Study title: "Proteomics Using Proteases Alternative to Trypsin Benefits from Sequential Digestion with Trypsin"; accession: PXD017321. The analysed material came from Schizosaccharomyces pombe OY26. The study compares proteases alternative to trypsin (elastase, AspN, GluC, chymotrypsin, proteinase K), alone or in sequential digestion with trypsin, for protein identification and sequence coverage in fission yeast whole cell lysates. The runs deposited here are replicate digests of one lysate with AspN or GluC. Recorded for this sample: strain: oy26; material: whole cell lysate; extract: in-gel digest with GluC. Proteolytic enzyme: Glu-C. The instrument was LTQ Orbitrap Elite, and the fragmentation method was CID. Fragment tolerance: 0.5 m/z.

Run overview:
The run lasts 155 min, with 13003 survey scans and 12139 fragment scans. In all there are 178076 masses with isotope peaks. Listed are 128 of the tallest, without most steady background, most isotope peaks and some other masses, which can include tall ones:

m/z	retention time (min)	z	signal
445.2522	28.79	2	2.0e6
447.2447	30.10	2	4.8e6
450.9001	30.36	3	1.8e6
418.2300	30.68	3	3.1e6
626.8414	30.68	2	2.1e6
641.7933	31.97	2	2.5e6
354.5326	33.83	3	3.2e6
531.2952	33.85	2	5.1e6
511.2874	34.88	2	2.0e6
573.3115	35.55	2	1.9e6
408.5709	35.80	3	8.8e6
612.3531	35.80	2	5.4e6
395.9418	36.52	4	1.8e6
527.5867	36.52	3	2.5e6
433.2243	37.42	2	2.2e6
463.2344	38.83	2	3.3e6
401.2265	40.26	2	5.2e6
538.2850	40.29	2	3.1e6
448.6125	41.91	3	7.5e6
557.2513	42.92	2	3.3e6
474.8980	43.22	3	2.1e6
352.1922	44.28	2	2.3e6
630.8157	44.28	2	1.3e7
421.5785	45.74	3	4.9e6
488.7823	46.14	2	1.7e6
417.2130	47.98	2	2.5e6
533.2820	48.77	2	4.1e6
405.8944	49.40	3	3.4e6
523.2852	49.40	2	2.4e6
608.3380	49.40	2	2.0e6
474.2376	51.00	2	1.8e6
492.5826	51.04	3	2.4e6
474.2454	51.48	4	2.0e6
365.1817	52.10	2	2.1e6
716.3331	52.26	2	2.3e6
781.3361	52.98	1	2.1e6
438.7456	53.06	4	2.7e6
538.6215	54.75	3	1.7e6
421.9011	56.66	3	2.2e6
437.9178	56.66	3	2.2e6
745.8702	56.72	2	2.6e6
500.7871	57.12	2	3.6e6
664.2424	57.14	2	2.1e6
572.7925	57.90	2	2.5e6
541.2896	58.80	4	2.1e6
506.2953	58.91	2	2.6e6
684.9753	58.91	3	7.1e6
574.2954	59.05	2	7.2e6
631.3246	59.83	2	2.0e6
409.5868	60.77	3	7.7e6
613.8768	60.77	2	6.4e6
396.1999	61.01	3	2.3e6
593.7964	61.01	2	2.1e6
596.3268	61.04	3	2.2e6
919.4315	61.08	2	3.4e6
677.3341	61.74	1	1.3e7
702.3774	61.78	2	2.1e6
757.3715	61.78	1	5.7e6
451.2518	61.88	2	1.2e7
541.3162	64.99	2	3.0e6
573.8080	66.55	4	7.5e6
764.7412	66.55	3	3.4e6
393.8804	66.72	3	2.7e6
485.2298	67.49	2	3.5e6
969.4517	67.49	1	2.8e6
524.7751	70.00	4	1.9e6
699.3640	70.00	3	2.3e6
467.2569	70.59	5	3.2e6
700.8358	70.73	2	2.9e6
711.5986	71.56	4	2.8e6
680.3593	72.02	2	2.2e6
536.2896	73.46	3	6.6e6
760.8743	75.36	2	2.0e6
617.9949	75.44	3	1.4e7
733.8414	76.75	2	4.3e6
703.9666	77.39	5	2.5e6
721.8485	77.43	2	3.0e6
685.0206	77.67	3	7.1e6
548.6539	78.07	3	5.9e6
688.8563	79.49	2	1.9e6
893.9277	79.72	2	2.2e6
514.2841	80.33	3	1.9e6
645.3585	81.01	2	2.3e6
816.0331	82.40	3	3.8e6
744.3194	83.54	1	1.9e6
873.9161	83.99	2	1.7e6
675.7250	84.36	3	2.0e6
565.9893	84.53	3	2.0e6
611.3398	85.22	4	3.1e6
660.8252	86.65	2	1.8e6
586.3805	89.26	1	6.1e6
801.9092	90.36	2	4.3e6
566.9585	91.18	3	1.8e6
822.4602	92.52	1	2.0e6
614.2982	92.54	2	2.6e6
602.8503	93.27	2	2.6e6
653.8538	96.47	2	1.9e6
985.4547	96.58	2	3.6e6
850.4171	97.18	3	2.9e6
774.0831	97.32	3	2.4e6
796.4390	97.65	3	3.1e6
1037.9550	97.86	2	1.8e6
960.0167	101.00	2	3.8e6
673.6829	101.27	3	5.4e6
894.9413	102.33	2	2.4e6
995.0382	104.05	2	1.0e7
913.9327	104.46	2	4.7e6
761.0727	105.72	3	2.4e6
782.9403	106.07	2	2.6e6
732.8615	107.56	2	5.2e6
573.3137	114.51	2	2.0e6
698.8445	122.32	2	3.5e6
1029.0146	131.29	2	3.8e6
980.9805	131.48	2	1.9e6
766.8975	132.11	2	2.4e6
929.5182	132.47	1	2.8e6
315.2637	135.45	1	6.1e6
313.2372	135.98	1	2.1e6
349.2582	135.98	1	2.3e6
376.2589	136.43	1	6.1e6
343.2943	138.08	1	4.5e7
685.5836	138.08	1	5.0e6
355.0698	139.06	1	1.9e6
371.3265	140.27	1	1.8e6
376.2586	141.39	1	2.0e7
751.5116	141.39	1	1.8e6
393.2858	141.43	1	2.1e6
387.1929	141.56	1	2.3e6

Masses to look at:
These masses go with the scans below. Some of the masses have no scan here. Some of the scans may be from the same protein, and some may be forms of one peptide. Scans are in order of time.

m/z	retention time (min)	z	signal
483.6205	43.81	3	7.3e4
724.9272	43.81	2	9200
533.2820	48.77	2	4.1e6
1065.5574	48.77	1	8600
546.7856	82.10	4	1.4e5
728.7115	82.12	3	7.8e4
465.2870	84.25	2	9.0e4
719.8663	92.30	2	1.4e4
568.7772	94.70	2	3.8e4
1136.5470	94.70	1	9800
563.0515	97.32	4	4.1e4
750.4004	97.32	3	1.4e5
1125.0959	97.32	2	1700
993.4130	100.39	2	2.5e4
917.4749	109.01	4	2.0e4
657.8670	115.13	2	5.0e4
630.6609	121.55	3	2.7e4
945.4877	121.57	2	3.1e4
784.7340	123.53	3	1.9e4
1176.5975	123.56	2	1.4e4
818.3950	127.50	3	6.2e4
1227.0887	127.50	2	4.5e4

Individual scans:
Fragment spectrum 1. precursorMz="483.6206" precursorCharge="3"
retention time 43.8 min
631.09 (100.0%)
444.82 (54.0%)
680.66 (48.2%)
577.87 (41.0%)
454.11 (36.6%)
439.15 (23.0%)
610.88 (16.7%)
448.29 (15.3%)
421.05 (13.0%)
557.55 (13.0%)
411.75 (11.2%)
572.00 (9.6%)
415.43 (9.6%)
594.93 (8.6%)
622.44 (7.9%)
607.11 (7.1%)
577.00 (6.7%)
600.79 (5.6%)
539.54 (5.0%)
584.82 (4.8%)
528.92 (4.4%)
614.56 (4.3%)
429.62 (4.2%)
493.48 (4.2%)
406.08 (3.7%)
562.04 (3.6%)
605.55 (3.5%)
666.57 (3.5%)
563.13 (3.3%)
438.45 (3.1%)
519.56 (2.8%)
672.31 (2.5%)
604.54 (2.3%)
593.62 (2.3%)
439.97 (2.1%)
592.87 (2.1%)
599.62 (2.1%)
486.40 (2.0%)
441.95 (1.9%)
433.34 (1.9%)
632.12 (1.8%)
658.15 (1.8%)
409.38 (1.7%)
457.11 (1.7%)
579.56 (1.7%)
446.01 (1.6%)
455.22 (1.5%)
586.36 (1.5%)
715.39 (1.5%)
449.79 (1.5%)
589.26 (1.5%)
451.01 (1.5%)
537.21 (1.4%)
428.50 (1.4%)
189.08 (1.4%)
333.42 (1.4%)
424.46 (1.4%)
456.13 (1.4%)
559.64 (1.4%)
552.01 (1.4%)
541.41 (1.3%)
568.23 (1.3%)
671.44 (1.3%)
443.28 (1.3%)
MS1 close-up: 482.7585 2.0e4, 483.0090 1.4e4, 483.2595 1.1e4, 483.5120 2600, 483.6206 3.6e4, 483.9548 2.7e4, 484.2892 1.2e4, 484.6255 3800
Peak annotations: b11^3 (421.05); b4-H2O (439.15); b4-H2O+i (439.97); b12^3 (454.11); b9^2 (493.48); b10^2 (557.55); y11^2 (604.54); b11^2 (631.09); b12^2 (680.66)
Likeliest peptide: LKKSITKGEQFVA 95%
Source protein: Malate dehydrogenase, mitochondrial (MDH1, Q9Y7R8)

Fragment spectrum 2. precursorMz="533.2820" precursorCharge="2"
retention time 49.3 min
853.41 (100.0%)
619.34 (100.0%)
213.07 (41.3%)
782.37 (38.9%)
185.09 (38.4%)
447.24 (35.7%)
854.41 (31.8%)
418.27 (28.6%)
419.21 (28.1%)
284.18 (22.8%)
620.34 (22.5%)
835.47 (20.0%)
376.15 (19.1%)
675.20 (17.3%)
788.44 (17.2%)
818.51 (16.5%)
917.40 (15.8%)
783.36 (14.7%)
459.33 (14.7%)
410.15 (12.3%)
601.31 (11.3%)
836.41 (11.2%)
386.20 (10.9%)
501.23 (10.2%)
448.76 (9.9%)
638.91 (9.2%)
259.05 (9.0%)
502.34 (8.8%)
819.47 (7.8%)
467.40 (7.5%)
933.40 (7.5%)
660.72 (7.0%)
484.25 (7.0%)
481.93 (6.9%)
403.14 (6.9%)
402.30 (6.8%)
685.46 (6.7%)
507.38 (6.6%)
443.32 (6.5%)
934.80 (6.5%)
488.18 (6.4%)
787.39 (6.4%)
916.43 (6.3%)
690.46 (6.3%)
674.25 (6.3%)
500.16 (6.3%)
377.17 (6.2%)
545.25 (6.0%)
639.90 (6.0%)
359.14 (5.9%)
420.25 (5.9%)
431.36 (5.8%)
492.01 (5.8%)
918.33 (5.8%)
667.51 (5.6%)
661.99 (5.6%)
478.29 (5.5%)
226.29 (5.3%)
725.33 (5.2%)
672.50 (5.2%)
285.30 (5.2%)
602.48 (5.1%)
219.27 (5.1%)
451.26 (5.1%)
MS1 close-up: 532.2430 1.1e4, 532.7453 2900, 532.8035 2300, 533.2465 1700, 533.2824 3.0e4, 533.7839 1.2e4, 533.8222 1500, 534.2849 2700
Peak annotations: a2 (185.09); b2 (213.07); b3 (284.18); y3-NH3 (359.14); y3 (376.15); y3+i (377.17); y8-H2O^2 (418.27); y4 or b4 (447.24); y5-H2O (500.16); y5-NH3 (501.23); b6-H2O or y6-H2O (601.31); y6 (619.34); y6+i (620.34); b7 (690.46); y7 (782.37); y7+i (783.36); b8 (818.51); b8+i (819.47); y8-H2O (835.47); y8 (853.41); y8+i (854.41); b9-NH3 (916.43); b9 (933.40)
Likeliest peptide: LVAYTAAKDN 99%
Source protein: Glyceraldehyde-3-phosphate dehydrogenase 1 (tdh1, P78958)

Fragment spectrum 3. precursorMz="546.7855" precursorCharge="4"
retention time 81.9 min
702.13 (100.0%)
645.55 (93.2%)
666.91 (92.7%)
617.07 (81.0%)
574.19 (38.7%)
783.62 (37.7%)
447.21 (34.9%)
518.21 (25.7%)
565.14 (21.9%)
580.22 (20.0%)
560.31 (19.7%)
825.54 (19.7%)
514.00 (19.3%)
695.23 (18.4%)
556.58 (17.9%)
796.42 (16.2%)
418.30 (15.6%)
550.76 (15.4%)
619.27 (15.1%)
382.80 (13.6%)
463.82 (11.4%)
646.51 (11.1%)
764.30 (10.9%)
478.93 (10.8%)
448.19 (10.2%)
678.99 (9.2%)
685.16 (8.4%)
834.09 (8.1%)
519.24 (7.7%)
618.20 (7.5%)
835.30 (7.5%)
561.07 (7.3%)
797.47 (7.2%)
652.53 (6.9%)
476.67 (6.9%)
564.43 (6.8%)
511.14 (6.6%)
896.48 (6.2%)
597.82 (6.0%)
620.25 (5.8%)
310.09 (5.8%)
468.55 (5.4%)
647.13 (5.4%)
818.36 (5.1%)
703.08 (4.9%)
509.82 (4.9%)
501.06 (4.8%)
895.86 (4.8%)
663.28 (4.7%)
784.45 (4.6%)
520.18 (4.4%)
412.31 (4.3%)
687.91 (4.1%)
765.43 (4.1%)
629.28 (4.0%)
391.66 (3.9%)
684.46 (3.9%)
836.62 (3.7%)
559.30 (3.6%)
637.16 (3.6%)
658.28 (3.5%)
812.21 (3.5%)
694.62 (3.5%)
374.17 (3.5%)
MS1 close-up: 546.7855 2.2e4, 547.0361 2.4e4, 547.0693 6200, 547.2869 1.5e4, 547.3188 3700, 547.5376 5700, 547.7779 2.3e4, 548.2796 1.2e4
Peak annotations: y4 (447.21); y4+i (448.19); y9^2 (476.67); y5 (518.21); y5+i (519.24); b14^3 (556.58); b9^2 (560.31); b15^3 (580.22); b10^2 (617.07); y6 (619.27); y6+i (620.25); b12^2 (702.13); y7-H2O (764.30); y7-H2O+i (765.43); b13^2 (783.62); b14^2 (834.09)
Likeliest peptide: WGYSRRVVDLVAYTAAKDN 99%
Source protein: Glyceraldehyde-3-phosphate dehydrogenase 1 (tdh1, P78958)

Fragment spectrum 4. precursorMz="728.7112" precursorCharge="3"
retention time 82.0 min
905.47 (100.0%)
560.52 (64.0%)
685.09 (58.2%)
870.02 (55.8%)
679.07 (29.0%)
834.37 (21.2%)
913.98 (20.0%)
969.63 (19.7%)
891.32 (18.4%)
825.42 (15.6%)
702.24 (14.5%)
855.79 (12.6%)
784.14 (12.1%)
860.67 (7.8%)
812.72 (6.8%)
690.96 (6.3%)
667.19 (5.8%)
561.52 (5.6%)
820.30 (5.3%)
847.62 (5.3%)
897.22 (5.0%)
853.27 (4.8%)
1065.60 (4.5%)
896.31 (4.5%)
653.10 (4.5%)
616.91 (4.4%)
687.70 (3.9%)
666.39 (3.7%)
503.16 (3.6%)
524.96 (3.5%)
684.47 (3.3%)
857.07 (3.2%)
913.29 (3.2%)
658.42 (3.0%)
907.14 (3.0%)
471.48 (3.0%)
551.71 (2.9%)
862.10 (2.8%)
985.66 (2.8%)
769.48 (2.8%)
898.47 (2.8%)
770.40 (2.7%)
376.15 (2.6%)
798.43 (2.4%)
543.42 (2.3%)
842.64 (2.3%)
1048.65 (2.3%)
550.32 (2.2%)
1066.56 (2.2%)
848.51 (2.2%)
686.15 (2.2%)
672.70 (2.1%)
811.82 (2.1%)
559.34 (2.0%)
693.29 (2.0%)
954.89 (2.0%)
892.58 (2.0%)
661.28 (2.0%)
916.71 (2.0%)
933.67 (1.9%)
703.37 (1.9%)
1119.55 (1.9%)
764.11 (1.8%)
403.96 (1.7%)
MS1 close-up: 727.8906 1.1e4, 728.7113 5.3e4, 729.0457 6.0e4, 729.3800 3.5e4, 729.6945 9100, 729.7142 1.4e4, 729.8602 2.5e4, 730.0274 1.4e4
The same neutral mass as scan 3, in a different charge state and at about the same time. The peaks in common include that scan's b9^2, b10^2, b12^2 and b14^2.
Peak annotations: y3 (376.15); b9^2 (560.52); b10^2 (616.91); b11^2 (666.39); b18-H2O^3 or b18-NH3^3 (679.07); b18^3 (685.09); b12^2 (702.24); b14-NH3^2 or b14-H2O^2 (825.42); b14^2 (834.37); y8 (853.27); b7 (905.47); y10 (1065.60); y10+i (1066.56); b9 (1119.55)
Likeliest peptide: WGYSRRVVDLVAYTAAKDN 99%
Source protein: Glyceraldehyde-3-phosphate dehydrogenase 1 (tdh1, P78958)

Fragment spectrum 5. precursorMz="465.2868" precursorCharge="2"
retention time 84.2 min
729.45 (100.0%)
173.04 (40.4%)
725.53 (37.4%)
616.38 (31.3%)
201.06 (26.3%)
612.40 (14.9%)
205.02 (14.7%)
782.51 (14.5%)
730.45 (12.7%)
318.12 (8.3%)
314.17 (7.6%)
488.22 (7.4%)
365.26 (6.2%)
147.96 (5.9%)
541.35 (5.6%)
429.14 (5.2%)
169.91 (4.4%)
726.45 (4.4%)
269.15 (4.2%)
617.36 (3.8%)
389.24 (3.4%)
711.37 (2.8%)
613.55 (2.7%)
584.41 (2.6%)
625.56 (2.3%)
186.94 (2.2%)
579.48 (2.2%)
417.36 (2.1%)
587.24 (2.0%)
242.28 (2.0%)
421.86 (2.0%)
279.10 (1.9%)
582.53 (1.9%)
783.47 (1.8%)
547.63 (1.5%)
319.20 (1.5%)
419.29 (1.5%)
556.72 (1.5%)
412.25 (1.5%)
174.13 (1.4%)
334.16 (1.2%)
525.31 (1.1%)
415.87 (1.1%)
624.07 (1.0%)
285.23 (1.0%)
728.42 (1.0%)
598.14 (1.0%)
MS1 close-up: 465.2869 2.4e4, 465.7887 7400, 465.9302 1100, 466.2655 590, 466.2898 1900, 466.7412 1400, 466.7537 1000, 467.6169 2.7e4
Peak annotations: y1 (147.96); a2 (173.04); b2 (201.06); y2 (205.02); b3 (314.17); y3 (318.12); y7^2 (365.26); y4 (389.24); y5 (488.22); b5 (541.35); a6 (584.41); b6 (612.40); b6+i (613.55); y6 (616.38); y6+i (617.36); y7-H2O (711.37); b7 (725.53); b7+i (726.45); y7 (729.45); y7+i (730.45); b8 (782.51); b8+i (783.47)
Likeliest peptide: SLLKVALGE 99%
Source protein: Malate dehydrogenase, mitochondrial (MDH1, Q9Y7R8)

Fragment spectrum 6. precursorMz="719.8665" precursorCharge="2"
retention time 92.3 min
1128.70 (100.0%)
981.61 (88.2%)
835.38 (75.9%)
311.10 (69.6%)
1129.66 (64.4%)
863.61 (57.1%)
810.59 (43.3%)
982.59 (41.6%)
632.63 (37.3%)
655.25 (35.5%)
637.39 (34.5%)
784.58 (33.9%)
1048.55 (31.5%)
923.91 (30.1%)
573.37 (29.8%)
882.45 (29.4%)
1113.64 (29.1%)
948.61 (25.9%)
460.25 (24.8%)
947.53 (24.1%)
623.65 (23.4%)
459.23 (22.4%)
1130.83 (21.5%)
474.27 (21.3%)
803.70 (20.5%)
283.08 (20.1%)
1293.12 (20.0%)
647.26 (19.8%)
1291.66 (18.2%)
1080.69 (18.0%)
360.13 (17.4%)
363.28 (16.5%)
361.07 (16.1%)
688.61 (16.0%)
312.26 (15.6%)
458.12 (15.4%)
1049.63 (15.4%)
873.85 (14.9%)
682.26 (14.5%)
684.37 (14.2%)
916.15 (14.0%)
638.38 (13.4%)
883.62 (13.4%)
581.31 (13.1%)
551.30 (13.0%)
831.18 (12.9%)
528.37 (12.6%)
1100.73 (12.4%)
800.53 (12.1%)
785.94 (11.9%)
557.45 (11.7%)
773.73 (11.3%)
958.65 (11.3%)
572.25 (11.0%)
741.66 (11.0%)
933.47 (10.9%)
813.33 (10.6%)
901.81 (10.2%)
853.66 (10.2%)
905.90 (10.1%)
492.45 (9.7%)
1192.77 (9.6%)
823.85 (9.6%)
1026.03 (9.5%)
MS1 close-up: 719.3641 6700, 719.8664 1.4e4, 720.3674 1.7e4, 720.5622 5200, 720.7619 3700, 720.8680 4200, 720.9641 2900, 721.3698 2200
Peak annotations: y2 (311.10); a4 (363.28); y3 (458.12); b5-H2O (474.27); b6-H2O or b11-H2O^2 (637.39); b6 (655.25); y6 (784.58); b8 (882.45); b8+i (883.62); y7 (947.53); b9 (981.61); b9+i (982.59); y8 (1048.55); y8+i (1049.63); b10 (1128.70); b10+i (1129.66); b11 (1291.66)
Likeliest peptide: IGGYTYKVVFYE 99%
Source protein: Glucosidase 2 subunit beta (gtb1, Q9USH8)

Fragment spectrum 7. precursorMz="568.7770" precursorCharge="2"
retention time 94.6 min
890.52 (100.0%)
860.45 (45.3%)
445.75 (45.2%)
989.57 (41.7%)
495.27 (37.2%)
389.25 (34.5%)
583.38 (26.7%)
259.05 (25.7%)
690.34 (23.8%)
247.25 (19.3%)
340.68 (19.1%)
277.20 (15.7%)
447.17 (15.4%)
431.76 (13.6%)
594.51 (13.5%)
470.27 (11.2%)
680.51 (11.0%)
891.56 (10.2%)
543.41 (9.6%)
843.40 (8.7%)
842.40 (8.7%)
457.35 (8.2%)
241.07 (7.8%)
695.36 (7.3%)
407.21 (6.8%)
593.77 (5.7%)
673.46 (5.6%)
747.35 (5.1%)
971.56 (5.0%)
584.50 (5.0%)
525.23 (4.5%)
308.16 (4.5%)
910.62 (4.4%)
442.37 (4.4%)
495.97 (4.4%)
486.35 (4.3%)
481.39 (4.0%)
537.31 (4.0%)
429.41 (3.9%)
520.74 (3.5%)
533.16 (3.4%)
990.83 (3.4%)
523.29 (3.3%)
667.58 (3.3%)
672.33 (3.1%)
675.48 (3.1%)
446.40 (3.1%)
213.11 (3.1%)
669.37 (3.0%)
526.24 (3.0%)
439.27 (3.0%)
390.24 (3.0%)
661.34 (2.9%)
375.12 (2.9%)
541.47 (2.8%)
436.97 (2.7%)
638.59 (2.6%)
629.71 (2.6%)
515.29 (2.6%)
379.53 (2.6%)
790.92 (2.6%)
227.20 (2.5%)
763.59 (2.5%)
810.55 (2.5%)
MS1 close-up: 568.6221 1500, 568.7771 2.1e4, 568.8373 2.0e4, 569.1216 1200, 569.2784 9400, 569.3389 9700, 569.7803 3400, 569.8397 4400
Peak annotations: b2 (213.11); y2-H2O (259.05); y2 (277.20); b4 (442.37); y4 (447.17); b5-H2O (525.23); b5 (543.41); y5 (594.51); b6-H2O (672.33); b6-NH3 (673.46); b6 (690.34); y6 (695.36); b7 (747.35); y7 (810.55); b8-H2O (842.40); b8-NH3 (843.40); b8 (860.45); b9-H2O (971.56); b9 (989.57)
Likeliest peptide: VINDTFGIEE 99%
Source protein: Glyceraldehyde-3-phosphate dehydrogenase 1 (tdh1, P78958) (or a close relative)

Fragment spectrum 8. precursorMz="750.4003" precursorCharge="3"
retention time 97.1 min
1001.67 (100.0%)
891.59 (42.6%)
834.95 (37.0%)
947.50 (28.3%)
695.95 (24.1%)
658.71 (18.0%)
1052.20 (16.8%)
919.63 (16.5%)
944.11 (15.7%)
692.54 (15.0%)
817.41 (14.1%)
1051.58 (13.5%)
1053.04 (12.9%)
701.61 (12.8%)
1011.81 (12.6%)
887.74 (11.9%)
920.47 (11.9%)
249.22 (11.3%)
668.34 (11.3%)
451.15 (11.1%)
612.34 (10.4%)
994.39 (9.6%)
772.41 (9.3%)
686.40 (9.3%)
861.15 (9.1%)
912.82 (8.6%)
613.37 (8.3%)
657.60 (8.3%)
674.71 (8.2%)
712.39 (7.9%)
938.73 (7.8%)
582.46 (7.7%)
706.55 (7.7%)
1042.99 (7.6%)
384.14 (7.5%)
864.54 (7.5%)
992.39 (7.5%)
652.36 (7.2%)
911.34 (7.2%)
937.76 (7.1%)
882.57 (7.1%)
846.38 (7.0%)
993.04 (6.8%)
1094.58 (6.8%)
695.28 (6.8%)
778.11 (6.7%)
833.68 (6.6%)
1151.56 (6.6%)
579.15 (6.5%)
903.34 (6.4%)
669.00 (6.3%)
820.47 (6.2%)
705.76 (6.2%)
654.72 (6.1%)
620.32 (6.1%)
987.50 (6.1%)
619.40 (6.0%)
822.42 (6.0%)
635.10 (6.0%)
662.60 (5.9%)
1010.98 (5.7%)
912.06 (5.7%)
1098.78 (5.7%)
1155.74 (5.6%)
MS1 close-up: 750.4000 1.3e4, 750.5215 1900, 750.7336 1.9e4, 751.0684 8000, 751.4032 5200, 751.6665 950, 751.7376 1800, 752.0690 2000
Peak annotations: y2 (249.22); y4-H2O (451.15); y5 (582.46); b6 (612.34); y20^3 (674.71); b14^2 (692.54); b21^3 (701.61); b17^2 (834.95); b9-H2O (864.54); b9 (882.57); b19^2 (919.63); y20^2 (1010.98); b21^2 (1051.58); y10 (1094.58); b11 (1098.78); y11 (1151.56); b12 (1155.74)
Likeliest peptide: DIKAAIKAASEGPMKGVLGYTE 99%
Source protein: Glyceraldehyde-3-phosphate dehydrogenase 1 (tdh1, P78958) (or a close relative)

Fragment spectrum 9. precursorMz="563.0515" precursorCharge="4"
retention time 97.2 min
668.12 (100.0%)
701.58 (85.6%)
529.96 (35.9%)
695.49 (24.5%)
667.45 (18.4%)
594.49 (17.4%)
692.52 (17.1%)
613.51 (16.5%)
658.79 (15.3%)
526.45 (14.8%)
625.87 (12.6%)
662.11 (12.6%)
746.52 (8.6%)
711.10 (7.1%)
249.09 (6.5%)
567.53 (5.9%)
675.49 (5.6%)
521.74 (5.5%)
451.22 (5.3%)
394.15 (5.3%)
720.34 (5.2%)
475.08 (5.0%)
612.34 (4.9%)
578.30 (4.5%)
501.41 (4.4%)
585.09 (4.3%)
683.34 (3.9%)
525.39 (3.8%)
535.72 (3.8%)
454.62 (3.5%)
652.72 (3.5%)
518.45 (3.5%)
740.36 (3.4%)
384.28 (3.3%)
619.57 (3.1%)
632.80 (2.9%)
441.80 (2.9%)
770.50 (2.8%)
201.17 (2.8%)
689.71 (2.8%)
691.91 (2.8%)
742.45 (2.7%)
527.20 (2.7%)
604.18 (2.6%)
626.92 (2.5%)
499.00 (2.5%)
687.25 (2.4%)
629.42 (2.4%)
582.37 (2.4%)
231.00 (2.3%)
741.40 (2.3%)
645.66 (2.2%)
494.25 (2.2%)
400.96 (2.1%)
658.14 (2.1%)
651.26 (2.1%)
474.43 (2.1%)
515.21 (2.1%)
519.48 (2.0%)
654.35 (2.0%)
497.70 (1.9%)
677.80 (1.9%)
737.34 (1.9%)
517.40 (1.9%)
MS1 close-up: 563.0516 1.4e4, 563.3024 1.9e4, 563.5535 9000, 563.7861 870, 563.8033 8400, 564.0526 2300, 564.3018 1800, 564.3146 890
The same neutral mass as scan 8, at another charge and at about the same time. The peaks in common include scan 8's b6, b14^2, b21^3, y2 and y5.
Peak annotations: a2 (201.17); y2 (249.09); y5 (582.37); b18^3 or b6-H2O (594.49); b6 (612.34); b19^3 (613.51); y19-H2O^3 (625.87); b20^3 (668.12); b14^2 (692.52); b21^3 (701.58); y15-H2O^2 (746.52)
Likeliest peptide: DIKAAIKAASEGPMKGVLGYTE 99%
Source protein: Glyceraldehyde-3-phosphate dehydrogenase 1 (tdh1, P78958) (or a close relative)

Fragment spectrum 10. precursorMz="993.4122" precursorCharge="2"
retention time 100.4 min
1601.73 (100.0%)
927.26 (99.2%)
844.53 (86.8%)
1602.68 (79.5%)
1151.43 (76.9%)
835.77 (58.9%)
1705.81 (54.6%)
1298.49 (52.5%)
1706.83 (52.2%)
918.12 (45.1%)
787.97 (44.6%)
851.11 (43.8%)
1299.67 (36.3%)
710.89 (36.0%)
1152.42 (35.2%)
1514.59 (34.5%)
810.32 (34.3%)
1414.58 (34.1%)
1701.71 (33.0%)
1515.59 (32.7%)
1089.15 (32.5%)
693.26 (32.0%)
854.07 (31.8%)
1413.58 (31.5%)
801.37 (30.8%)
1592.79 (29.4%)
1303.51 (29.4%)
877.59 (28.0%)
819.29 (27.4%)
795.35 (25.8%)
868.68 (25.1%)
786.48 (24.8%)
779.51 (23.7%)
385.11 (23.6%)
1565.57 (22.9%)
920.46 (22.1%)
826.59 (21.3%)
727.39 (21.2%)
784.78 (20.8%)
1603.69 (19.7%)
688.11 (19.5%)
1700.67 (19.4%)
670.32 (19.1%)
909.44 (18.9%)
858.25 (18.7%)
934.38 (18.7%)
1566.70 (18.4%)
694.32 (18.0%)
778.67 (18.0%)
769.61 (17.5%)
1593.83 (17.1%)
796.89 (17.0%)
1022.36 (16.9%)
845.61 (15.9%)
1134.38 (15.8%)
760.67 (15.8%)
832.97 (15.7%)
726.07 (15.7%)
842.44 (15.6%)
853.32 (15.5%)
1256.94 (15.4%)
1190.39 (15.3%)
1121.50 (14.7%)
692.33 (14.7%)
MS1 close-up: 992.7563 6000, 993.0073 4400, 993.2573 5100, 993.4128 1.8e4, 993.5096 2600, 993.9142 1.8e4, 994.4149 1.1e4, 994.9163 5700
Peak annotations: b4 (385.11); b7-H2O (670.32); b7 (688.11); b15^2 (796.89); y14^2 (801.37); y7 (819.29); y15^2 (851.11); y8 (934.38); y10-NH3 (1134.38); y10 (1151.43); y10+i (1152.42); y11 (1298.49); y11+i (1299.67); y12 (1413.58); y12+i (1414.58); y13 (1514.59); y13+i (1515.59); b15 (1592.79); b15+i (1593.83); y14 (1601.73); y14+i (1602.68); y15 (1700.67); b16 (1705.81); b16+i (1706.83)
Likeliest peptide: DAVVSTDFC[Carbamidomethyl]GDNHSSIFD 99%
Source protein: Glyceraldehyde-3-phosphate dehydrogenase 1 (tdh1, P78958)

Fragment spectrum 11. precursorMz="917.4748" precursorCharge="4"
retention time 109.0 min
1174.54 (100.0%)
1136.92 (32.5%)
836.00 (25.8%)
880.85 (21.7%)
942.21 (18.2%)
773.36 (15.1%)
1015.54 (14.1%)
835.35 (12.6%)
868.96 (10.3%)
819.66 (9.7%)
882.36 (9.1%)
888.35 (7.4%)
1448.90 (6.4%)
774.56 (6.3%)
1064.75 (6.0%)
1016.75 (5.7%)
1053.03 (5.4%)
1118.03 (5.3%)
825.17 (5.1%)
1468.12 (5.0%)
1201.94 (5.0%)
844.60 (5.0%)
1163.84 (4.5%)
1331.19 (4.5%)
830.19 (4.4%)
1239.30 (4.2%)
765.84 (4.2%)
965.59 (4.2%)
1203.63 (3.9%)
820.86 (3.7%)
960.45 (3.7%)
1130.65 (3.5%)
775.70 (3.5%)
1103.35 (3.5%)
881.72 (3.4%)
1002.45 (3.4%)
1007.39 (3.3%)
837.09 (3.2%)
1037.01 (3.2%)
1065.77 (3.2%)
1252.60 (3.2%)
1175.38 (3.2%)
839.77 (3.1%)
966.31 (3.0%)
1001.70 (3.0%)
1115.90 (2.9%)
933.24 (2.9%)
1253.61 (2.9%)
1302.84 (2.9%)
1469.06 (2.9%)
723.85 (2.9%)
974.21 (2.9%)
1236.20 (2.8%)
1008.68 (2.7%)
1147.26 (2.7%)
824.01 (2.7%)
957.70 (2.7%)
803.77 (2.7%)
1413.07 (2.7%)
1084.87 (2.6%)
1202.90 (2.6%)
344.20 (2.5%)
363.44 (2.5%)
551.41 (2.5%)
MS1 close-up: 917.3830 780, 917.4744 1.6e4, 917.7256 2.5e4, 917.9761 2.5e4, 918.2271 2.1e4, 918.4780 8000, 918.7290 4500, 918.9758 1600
Peak annotations: y7 (773.36); b17^2 (819.66); y8 (844.60); b26^3 (868.96); b18^2 (888.35); b28^3 (942.21); b9 (957.70); y19^2 (1015.54); y10 (1064.75); y10+i (1065.77); y11 (1163.84); b15 (1468.12); b15+i (1469.06)
Likeliest peptide: LALFDIRGAPGVAADIGHINTTSNVVGYAPDDKGLE 90%
Source protein: Malate dehydrogenase, mitochondrial (MDH1, Q9Y7R8)

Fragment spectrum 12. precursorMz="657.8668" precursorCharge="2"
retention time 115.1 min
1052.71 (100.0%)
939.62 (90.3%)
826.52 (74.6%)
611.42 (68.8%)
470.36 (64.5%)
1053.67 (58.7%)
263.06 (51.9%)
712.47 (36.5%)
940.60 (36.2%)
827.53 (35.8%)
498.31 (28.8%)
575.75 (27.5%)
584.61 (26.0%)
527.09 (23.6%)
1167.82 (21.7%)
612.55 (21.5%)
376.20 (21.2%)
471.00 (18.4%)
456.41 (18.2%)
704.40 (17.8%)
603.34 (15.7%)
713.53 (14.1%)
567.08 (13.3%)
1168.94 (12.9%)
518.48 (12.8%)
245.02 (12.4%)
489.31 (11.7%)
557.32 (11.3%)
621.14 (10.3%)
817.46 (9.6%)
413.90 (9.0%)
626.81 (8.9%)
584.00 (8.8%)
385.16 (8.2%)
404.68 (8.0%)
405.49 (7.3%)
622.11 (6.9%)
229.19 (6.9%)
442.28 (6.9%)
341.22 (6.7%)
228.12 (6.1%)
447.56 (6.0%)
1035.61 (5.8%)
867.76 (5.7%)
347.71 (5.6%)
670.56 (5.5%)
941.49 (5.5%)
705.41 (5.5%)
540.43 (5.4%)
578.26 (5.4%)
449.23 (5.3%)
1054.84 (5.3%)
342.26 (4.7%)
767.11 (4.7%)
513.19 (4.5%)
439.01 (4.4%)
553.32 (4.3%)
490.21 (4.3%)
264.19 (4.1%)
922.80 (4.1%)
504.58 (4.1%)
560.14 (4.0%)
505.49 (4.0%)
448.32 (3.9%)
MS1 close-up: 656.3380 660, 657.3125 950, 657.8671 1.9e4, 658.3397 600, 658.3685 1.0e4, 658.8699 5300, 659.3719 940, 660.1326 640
Peak annotations: y2-H2O (245.02); y2 (263.06); y3 (376.20); b3 (385.16); b7^2 (413.90); a4 or b8^2 (470.36); y4 (489.31); y4+i (490.21); b4 (498.31); b9^2 (527.09); b10^2 (584.61); y5 (603.34); b5 (611.42); b5+i (612.55); y6 (704.40); y6+i (705.41); b6 (712.47); b6+i (713.53); y7 (817.46); b7 (826.52); b7+i (827.53); b8 (939.62); b8+i (940.60); b9-NH3 (1035.61); b9 (1052.71); b9+i (1053.67); b10 (1167.82); b10+i (1168.94)
Likeliest peptide: RLDILTNLLDE 99%
Source protein: Glucosidase 2 subunit beta (gtb1, Q9USH8)

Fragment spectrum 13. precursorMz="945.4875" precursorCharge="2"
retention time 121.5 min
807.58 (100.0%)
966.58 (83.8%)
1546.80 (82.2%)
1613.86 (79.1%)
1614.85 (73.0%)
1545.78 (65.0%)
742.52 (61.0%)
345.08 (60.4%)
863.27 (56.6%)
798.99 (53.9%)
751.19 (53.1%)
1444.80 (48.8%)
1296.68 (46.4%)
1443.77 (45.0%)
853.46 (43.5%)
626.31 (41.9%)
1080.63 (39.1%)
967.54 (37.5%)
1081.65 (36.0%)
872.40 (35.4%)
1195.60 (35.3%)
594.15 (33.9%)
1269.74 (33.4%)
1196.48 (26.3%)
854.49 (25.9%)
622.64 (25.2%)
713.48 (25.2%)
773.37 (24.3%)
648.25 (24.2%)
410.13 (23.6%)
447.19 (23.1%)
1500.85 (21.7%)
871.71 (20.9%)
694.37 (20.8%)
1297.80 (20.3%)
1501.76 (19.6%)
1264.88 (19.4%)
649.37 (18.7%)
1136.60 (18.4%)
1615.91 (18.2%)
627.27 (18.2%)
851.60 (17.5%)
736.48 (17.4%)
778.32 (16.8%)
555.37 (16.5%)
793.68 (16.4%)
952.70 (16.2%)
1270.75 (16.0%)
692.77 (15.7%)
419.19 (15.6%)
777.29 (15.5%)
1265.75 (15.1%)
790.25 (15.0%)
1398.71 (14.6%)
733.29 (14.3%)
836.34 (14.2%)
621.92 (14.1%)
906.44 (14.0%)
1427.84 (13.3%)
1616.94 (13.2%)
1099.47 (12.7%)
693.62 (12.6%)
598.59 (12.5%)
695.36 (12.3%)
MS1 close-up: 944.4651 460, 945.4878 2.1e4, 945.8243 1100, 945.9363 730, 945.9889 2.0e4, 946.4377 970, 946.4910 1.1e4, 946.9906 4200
Compared with scan 7, the neutral mass is about 753.42 Da heavier. The peaks in common include scan 7's y4 and y5. Moved by the same mass: that scan's b2 to 966.58 (b9 here), b4 to 1195.60 (b11 here), b5 to 1296.68 (b12 here), b6 to 1443.77 (b13 here), b7 to 1500.85 (b14 here).
Peak annotations: b3 (345.08); y4 (447.19); b5 (555.37); y5 (594.15); b6 (626.31); b6+i (627.27); b7-H2O (736.48); y14^2 (773.37); b15^2 (807.58); b8 (853.46); b8+i (854.49); y8-H2O (906.44); b9 (966.58); b9+i (967.54); b10 (1080.63); y10 (1136.60); b11 (1195.60); b11+i (1196.48); b12 (1296.68); b12+i (1297.80); b13 (1443.77); b13+i (1444.80); b14 (1500.85); b14+i (1501.76); y14 (1545.78); b15 (1613.86); b15+i (1614.85)
Likeliest peptide: C[Carbamidomethyl]LAPLAKVINDTFGIEE 99%
Source protein: Glyceraldehyde-3-phosphate dehydrogenase 1 (tdh1, P78958) (or a close relative)

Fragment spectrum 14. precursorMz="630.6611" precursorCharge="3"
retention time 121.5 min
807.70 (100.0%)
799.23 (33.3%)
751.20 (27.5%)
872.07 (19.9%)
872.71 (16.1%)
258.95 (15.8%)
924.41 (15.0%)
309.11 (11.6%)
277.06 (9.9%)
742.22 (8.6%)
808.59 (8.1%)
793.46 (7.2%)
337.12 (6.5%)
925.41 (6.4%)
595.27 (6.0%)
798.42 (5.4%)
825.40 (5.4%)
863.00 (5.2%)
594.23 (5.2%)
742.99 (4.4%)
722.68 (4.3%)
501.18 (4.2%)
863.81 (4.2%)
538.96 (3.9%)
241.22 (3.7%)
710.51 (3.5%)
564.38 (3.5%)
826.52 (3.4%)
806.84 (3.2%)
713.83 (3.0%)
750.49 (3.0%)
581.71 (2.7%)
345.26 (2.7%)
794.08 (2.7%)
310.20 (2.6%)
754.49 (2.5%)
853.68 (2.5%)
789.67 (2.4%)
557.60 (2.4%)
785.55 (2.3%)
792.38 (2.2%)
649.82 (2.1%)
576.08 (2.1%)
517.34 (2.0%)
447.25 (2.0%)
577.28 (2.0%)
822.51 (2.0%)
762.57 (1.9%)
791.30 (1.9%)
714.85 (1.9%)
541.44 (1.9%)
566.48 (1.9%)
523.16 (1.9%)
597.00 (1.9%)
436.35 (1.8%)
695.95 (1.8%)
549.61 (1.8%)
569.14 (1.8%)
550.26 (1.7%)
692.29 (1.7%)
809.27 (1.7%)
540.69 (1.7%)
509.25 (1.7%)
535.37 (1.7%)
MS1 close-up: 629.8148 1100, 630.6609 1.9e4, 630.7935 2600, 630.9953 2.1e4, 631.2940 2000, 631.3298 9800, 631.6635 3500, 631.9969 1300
The same neutral mass as scan 13, at another charge and at about the same time. The peaks in common include that scan's b3, b15^2, y4 and y5.
Peak annotations: y2-H2O (258.95); y2 (277.06); b3 (345.26); y4 (447.25); y5 (594.23); b14-H2O^2 or b14-NH3^2 (742.22); b14^2 (751.20); b7 (754.49); y7-H2O (792.38); b15-NH3^2 (799.23); b15^2 (807.70); b16^2 (872.07); y8 (924.41); y8+i (925.41)
Likeliest peptide: C[Carbamidomethyl]LAPLAKVINDTFGIEE 99%
Source protein: Glyceraldehyde-3-phosphate dehydrogenase 1 (tdh1, P78958) (or a close relative)

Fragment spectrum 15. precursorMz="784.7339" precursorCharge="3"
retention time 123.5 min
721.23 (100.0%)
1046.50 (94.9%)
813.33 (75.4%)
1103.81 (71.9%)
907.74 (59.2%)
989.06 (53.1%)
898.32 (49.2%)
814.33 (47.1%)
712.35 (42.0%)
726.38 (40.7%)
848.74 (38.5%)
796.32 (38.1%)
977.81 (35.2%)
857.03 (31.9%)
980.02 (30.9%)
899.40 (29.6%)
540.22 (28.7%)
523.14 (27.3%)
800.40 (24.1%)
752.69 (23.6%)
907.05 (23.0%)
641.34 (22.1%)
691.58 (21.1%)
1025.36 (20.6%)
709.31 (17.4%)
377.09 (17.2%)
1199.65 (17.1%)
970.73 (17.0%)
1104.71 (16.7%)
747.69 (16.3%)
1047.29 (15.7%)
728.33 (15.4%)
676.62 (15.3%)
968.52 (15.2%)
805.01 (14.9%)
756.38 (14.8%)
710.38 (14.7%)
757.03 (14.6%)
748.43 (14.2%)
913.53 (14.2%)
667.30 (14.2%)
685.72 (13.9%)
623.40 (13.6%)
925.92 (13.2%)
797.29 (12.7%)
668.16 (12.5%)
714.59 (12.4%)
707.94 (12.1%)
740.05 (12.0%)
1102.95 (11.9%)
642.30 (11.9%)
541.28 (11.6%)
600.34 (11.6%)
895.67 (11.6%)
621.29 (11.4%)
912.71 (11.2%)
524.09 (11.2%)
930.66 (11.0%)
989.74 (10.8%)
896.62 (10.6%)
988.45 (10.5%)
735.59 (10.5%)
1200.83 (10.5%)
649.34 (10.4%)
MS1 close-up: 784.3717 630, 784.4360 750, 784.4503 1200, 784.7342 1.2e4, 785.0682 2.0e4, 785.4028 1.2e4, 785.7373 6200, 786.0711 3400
Peak annotations: y3 (377.09); y4-NH3 (523.14); y4-NH3+i (524.09); y4 (540.22); y4+i (541.28); b12^2 (600.34); b7-H2O (623.40); b7 (641.34); b7+i (642.30); y5-NH3 (709.31); b14^2 (721.23); y5 (726.38); b8 (728.33); y6-NH3 (796.32); y6-NH3+i (797.29); y6 (813.33); y6+i (814.33); b17^2 (907.05); b19^2 (1046.50); b12 (1199.65); b12+i (1200.83)
Likeliest peptide: ASAGIQLSPQFVKLVSWYDNE 99%
Source protein: Glyceraldehyde-3-phosphate dehydrogenase 1 (tdh1, P78958) (or a close relative)

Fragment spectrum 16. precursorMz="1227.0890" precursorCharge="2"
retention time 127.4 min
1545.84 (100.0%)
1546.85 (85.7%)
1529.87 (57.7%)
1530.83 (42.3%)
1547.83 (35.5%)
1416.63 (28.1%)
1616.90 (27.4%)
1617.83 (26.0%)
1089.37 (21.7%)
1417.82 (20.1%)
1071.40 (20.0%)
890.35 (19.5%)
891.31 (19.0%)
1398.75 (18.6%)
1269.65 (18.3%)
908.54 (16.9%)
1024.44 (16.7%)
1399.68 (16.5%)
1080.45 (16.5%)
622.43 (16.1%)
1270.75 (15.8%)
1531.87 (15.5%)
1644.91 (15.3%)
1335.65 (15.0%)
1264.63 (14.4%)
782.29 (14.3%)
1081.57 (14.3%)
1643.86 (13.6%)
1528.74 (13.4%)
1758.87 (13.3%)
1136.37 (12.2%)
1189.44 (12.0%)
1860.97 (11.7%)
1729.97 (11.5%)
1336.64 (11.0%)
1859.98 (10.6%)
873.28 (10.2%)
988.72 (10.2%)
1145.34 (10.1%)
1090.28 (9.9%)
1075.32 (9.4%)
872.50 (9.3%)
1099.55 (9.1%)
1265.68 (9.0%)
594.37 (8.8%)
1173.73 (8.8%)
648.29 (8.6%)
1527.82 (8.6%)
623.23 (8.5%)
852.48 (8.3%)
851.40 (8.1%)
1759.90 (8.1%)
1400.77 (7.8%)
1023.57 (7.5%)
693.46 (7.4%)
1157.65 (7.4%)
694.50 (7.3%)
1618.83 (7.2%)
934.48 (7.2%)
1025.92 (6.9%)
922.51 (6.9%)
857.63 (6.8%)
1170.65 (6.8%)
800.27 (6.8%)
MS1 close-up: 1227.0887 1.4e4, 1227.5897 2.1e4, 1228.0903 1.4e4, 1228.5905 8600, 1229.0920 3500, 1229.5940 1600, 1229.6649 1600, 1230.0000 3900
Relative to scan 13, this peptide measures about 563.20 Da heavier. Shared peaks include that scan's y5, y10 and y14. Moved by the same mass: that scan's b3 to 908.54 (b8 here), b6 to 1189.44 (b11 here), b8 to 1416.63 (b13 here), b9 to 1529.87 (b14 here), b10 to 1643.86 (b15 here).
Peak annotations: y5 (594.37); b8-H2O (890.35); b8 (908.54); b19-H2O^2 (1023.57); y10 (1136.37); b11 (1189.44); y11 (1264.63); y11+i (1265.68); y12 (1335.65); y12+i (1336.64); b13-H2O (1398.75); b13 (1416.63); b13+i (1417.82); y14-H2O (1527.82); y14-NH3 (1528.74); b14 (1529.87); b14+i (1530.83); y14 (1545.84); y14+i (1546.85); y15 (1616.90); y15+i (1617.83); b15 (1643.86); b15+i (1644.91); y16 (1729.97); b16 (1758.87); b16+i (1759.90); b17 (1859.98); b17+i (1860.97)
Likeliest peptide: SC[Carbamidomethyl]TTNC[Carbamidomethyl]LAPLAKVINDTFGIEE 99%
Source protein: Glyceraldehyde-3-phosphate dehydrogenase 1 (tdh1, P78958) (or a close relative)

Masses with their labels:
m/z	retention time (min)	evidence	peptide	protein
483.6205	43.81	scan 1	LKKSITKGEQFVA	MDH1
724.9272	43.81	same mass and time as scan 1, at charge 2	LKKSITKGEQFVA	MDH1
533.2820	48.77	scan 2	LVAYTAAKDN	tdh1
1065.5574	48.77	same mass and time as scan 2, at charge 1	LVAYTAAKDN	tdh1
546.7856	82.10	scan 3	WGYSRRVVDLVAYTAAKDN	tdh1
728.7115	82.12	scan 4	WGYSRRVVDLVAYTAAKDN	tdh1
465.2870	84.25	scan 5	SLLKVALGE	MDH1
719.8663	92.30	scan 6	IGGYTYKVVFYE	gtb1
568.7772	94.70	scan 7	VINDTFGIEE	tdh1 (or a close relative)
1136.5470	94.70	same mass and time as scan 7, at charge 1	VINDTFGIEE	tdh1 (or a close relative)
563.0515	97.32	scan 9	DIKAAIKAASEGPMKGVLGYTE	tdh1 (or a close relative)
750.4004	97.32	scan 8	DIKAAIKAASEGPMKGVLGYTE	tdh1 (or a close relative)
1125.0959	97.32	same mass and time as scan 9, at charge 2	DIKAAIKAASEGPMKGVLGYTE	tdh1 (or a close relative)
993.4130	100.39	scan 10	DAVVSTDFC[Carbamidomethyl]GDNHSSIFD	tdh1
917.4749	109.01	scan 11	LALFDIRGAPGVAADIGHINTTSNVVGYAPDDKGLE	MDH1
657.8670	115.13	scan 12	RLDILTNLLDE	gtb1
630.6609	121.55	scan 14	C[Carbamidomethyl]LAPLAKVINDTFGIEE	tdh1 (or a close relative)
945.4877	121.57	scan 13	C[Carbamidomethyl]LAPLAKVINDTFGIEE	tdh1 (or a close relative)
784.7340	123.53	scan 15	ASAGIQLSPQFVKLVSWYDNE	tdh1 (or a close relative)
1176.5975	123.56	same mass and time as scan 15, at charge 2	ASAGIQLSPQFVKLVSWYDNE	tdh1 (or a close relative)
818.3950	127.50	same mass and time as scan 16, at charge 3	SC[Carbamidomethyl]TTNC[Carbamidomethyl]LAPLAKVINDTFGIEE	tdh1 (or a close relative)
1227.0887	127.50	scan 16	SC[Carbamidomethyl]TTNC[Carbamidomethyl]LAPLAKVINDTFGIEE	tdh1 (or a close relative)

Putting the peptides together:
- Scans 1, 5 and 11: 3 peptides of Malate dehydrogenase, mitochondrial (MDH1, Q9Y7R8). These scans cover residues 57-92 and 320-341 of its 341 residues.
- Scans 2, 3, 4, 7, 8, 9, 10, 13, 14, 15 and 16: 8 peptides of Glyceraldehyde-3-phosphate dehydrogenase 1 (tdh1, P78958). These scans cover residues 151-172 and 257-336 of its 336 residues. 5 of the peptides could also come from a close relative.
- Scans 6 and 12: 2 peptides of Glucosidase 2 subunit beta (gtb1, Q9USH8). These scans cover residues 226-236 and 392-403 of its 506 residues.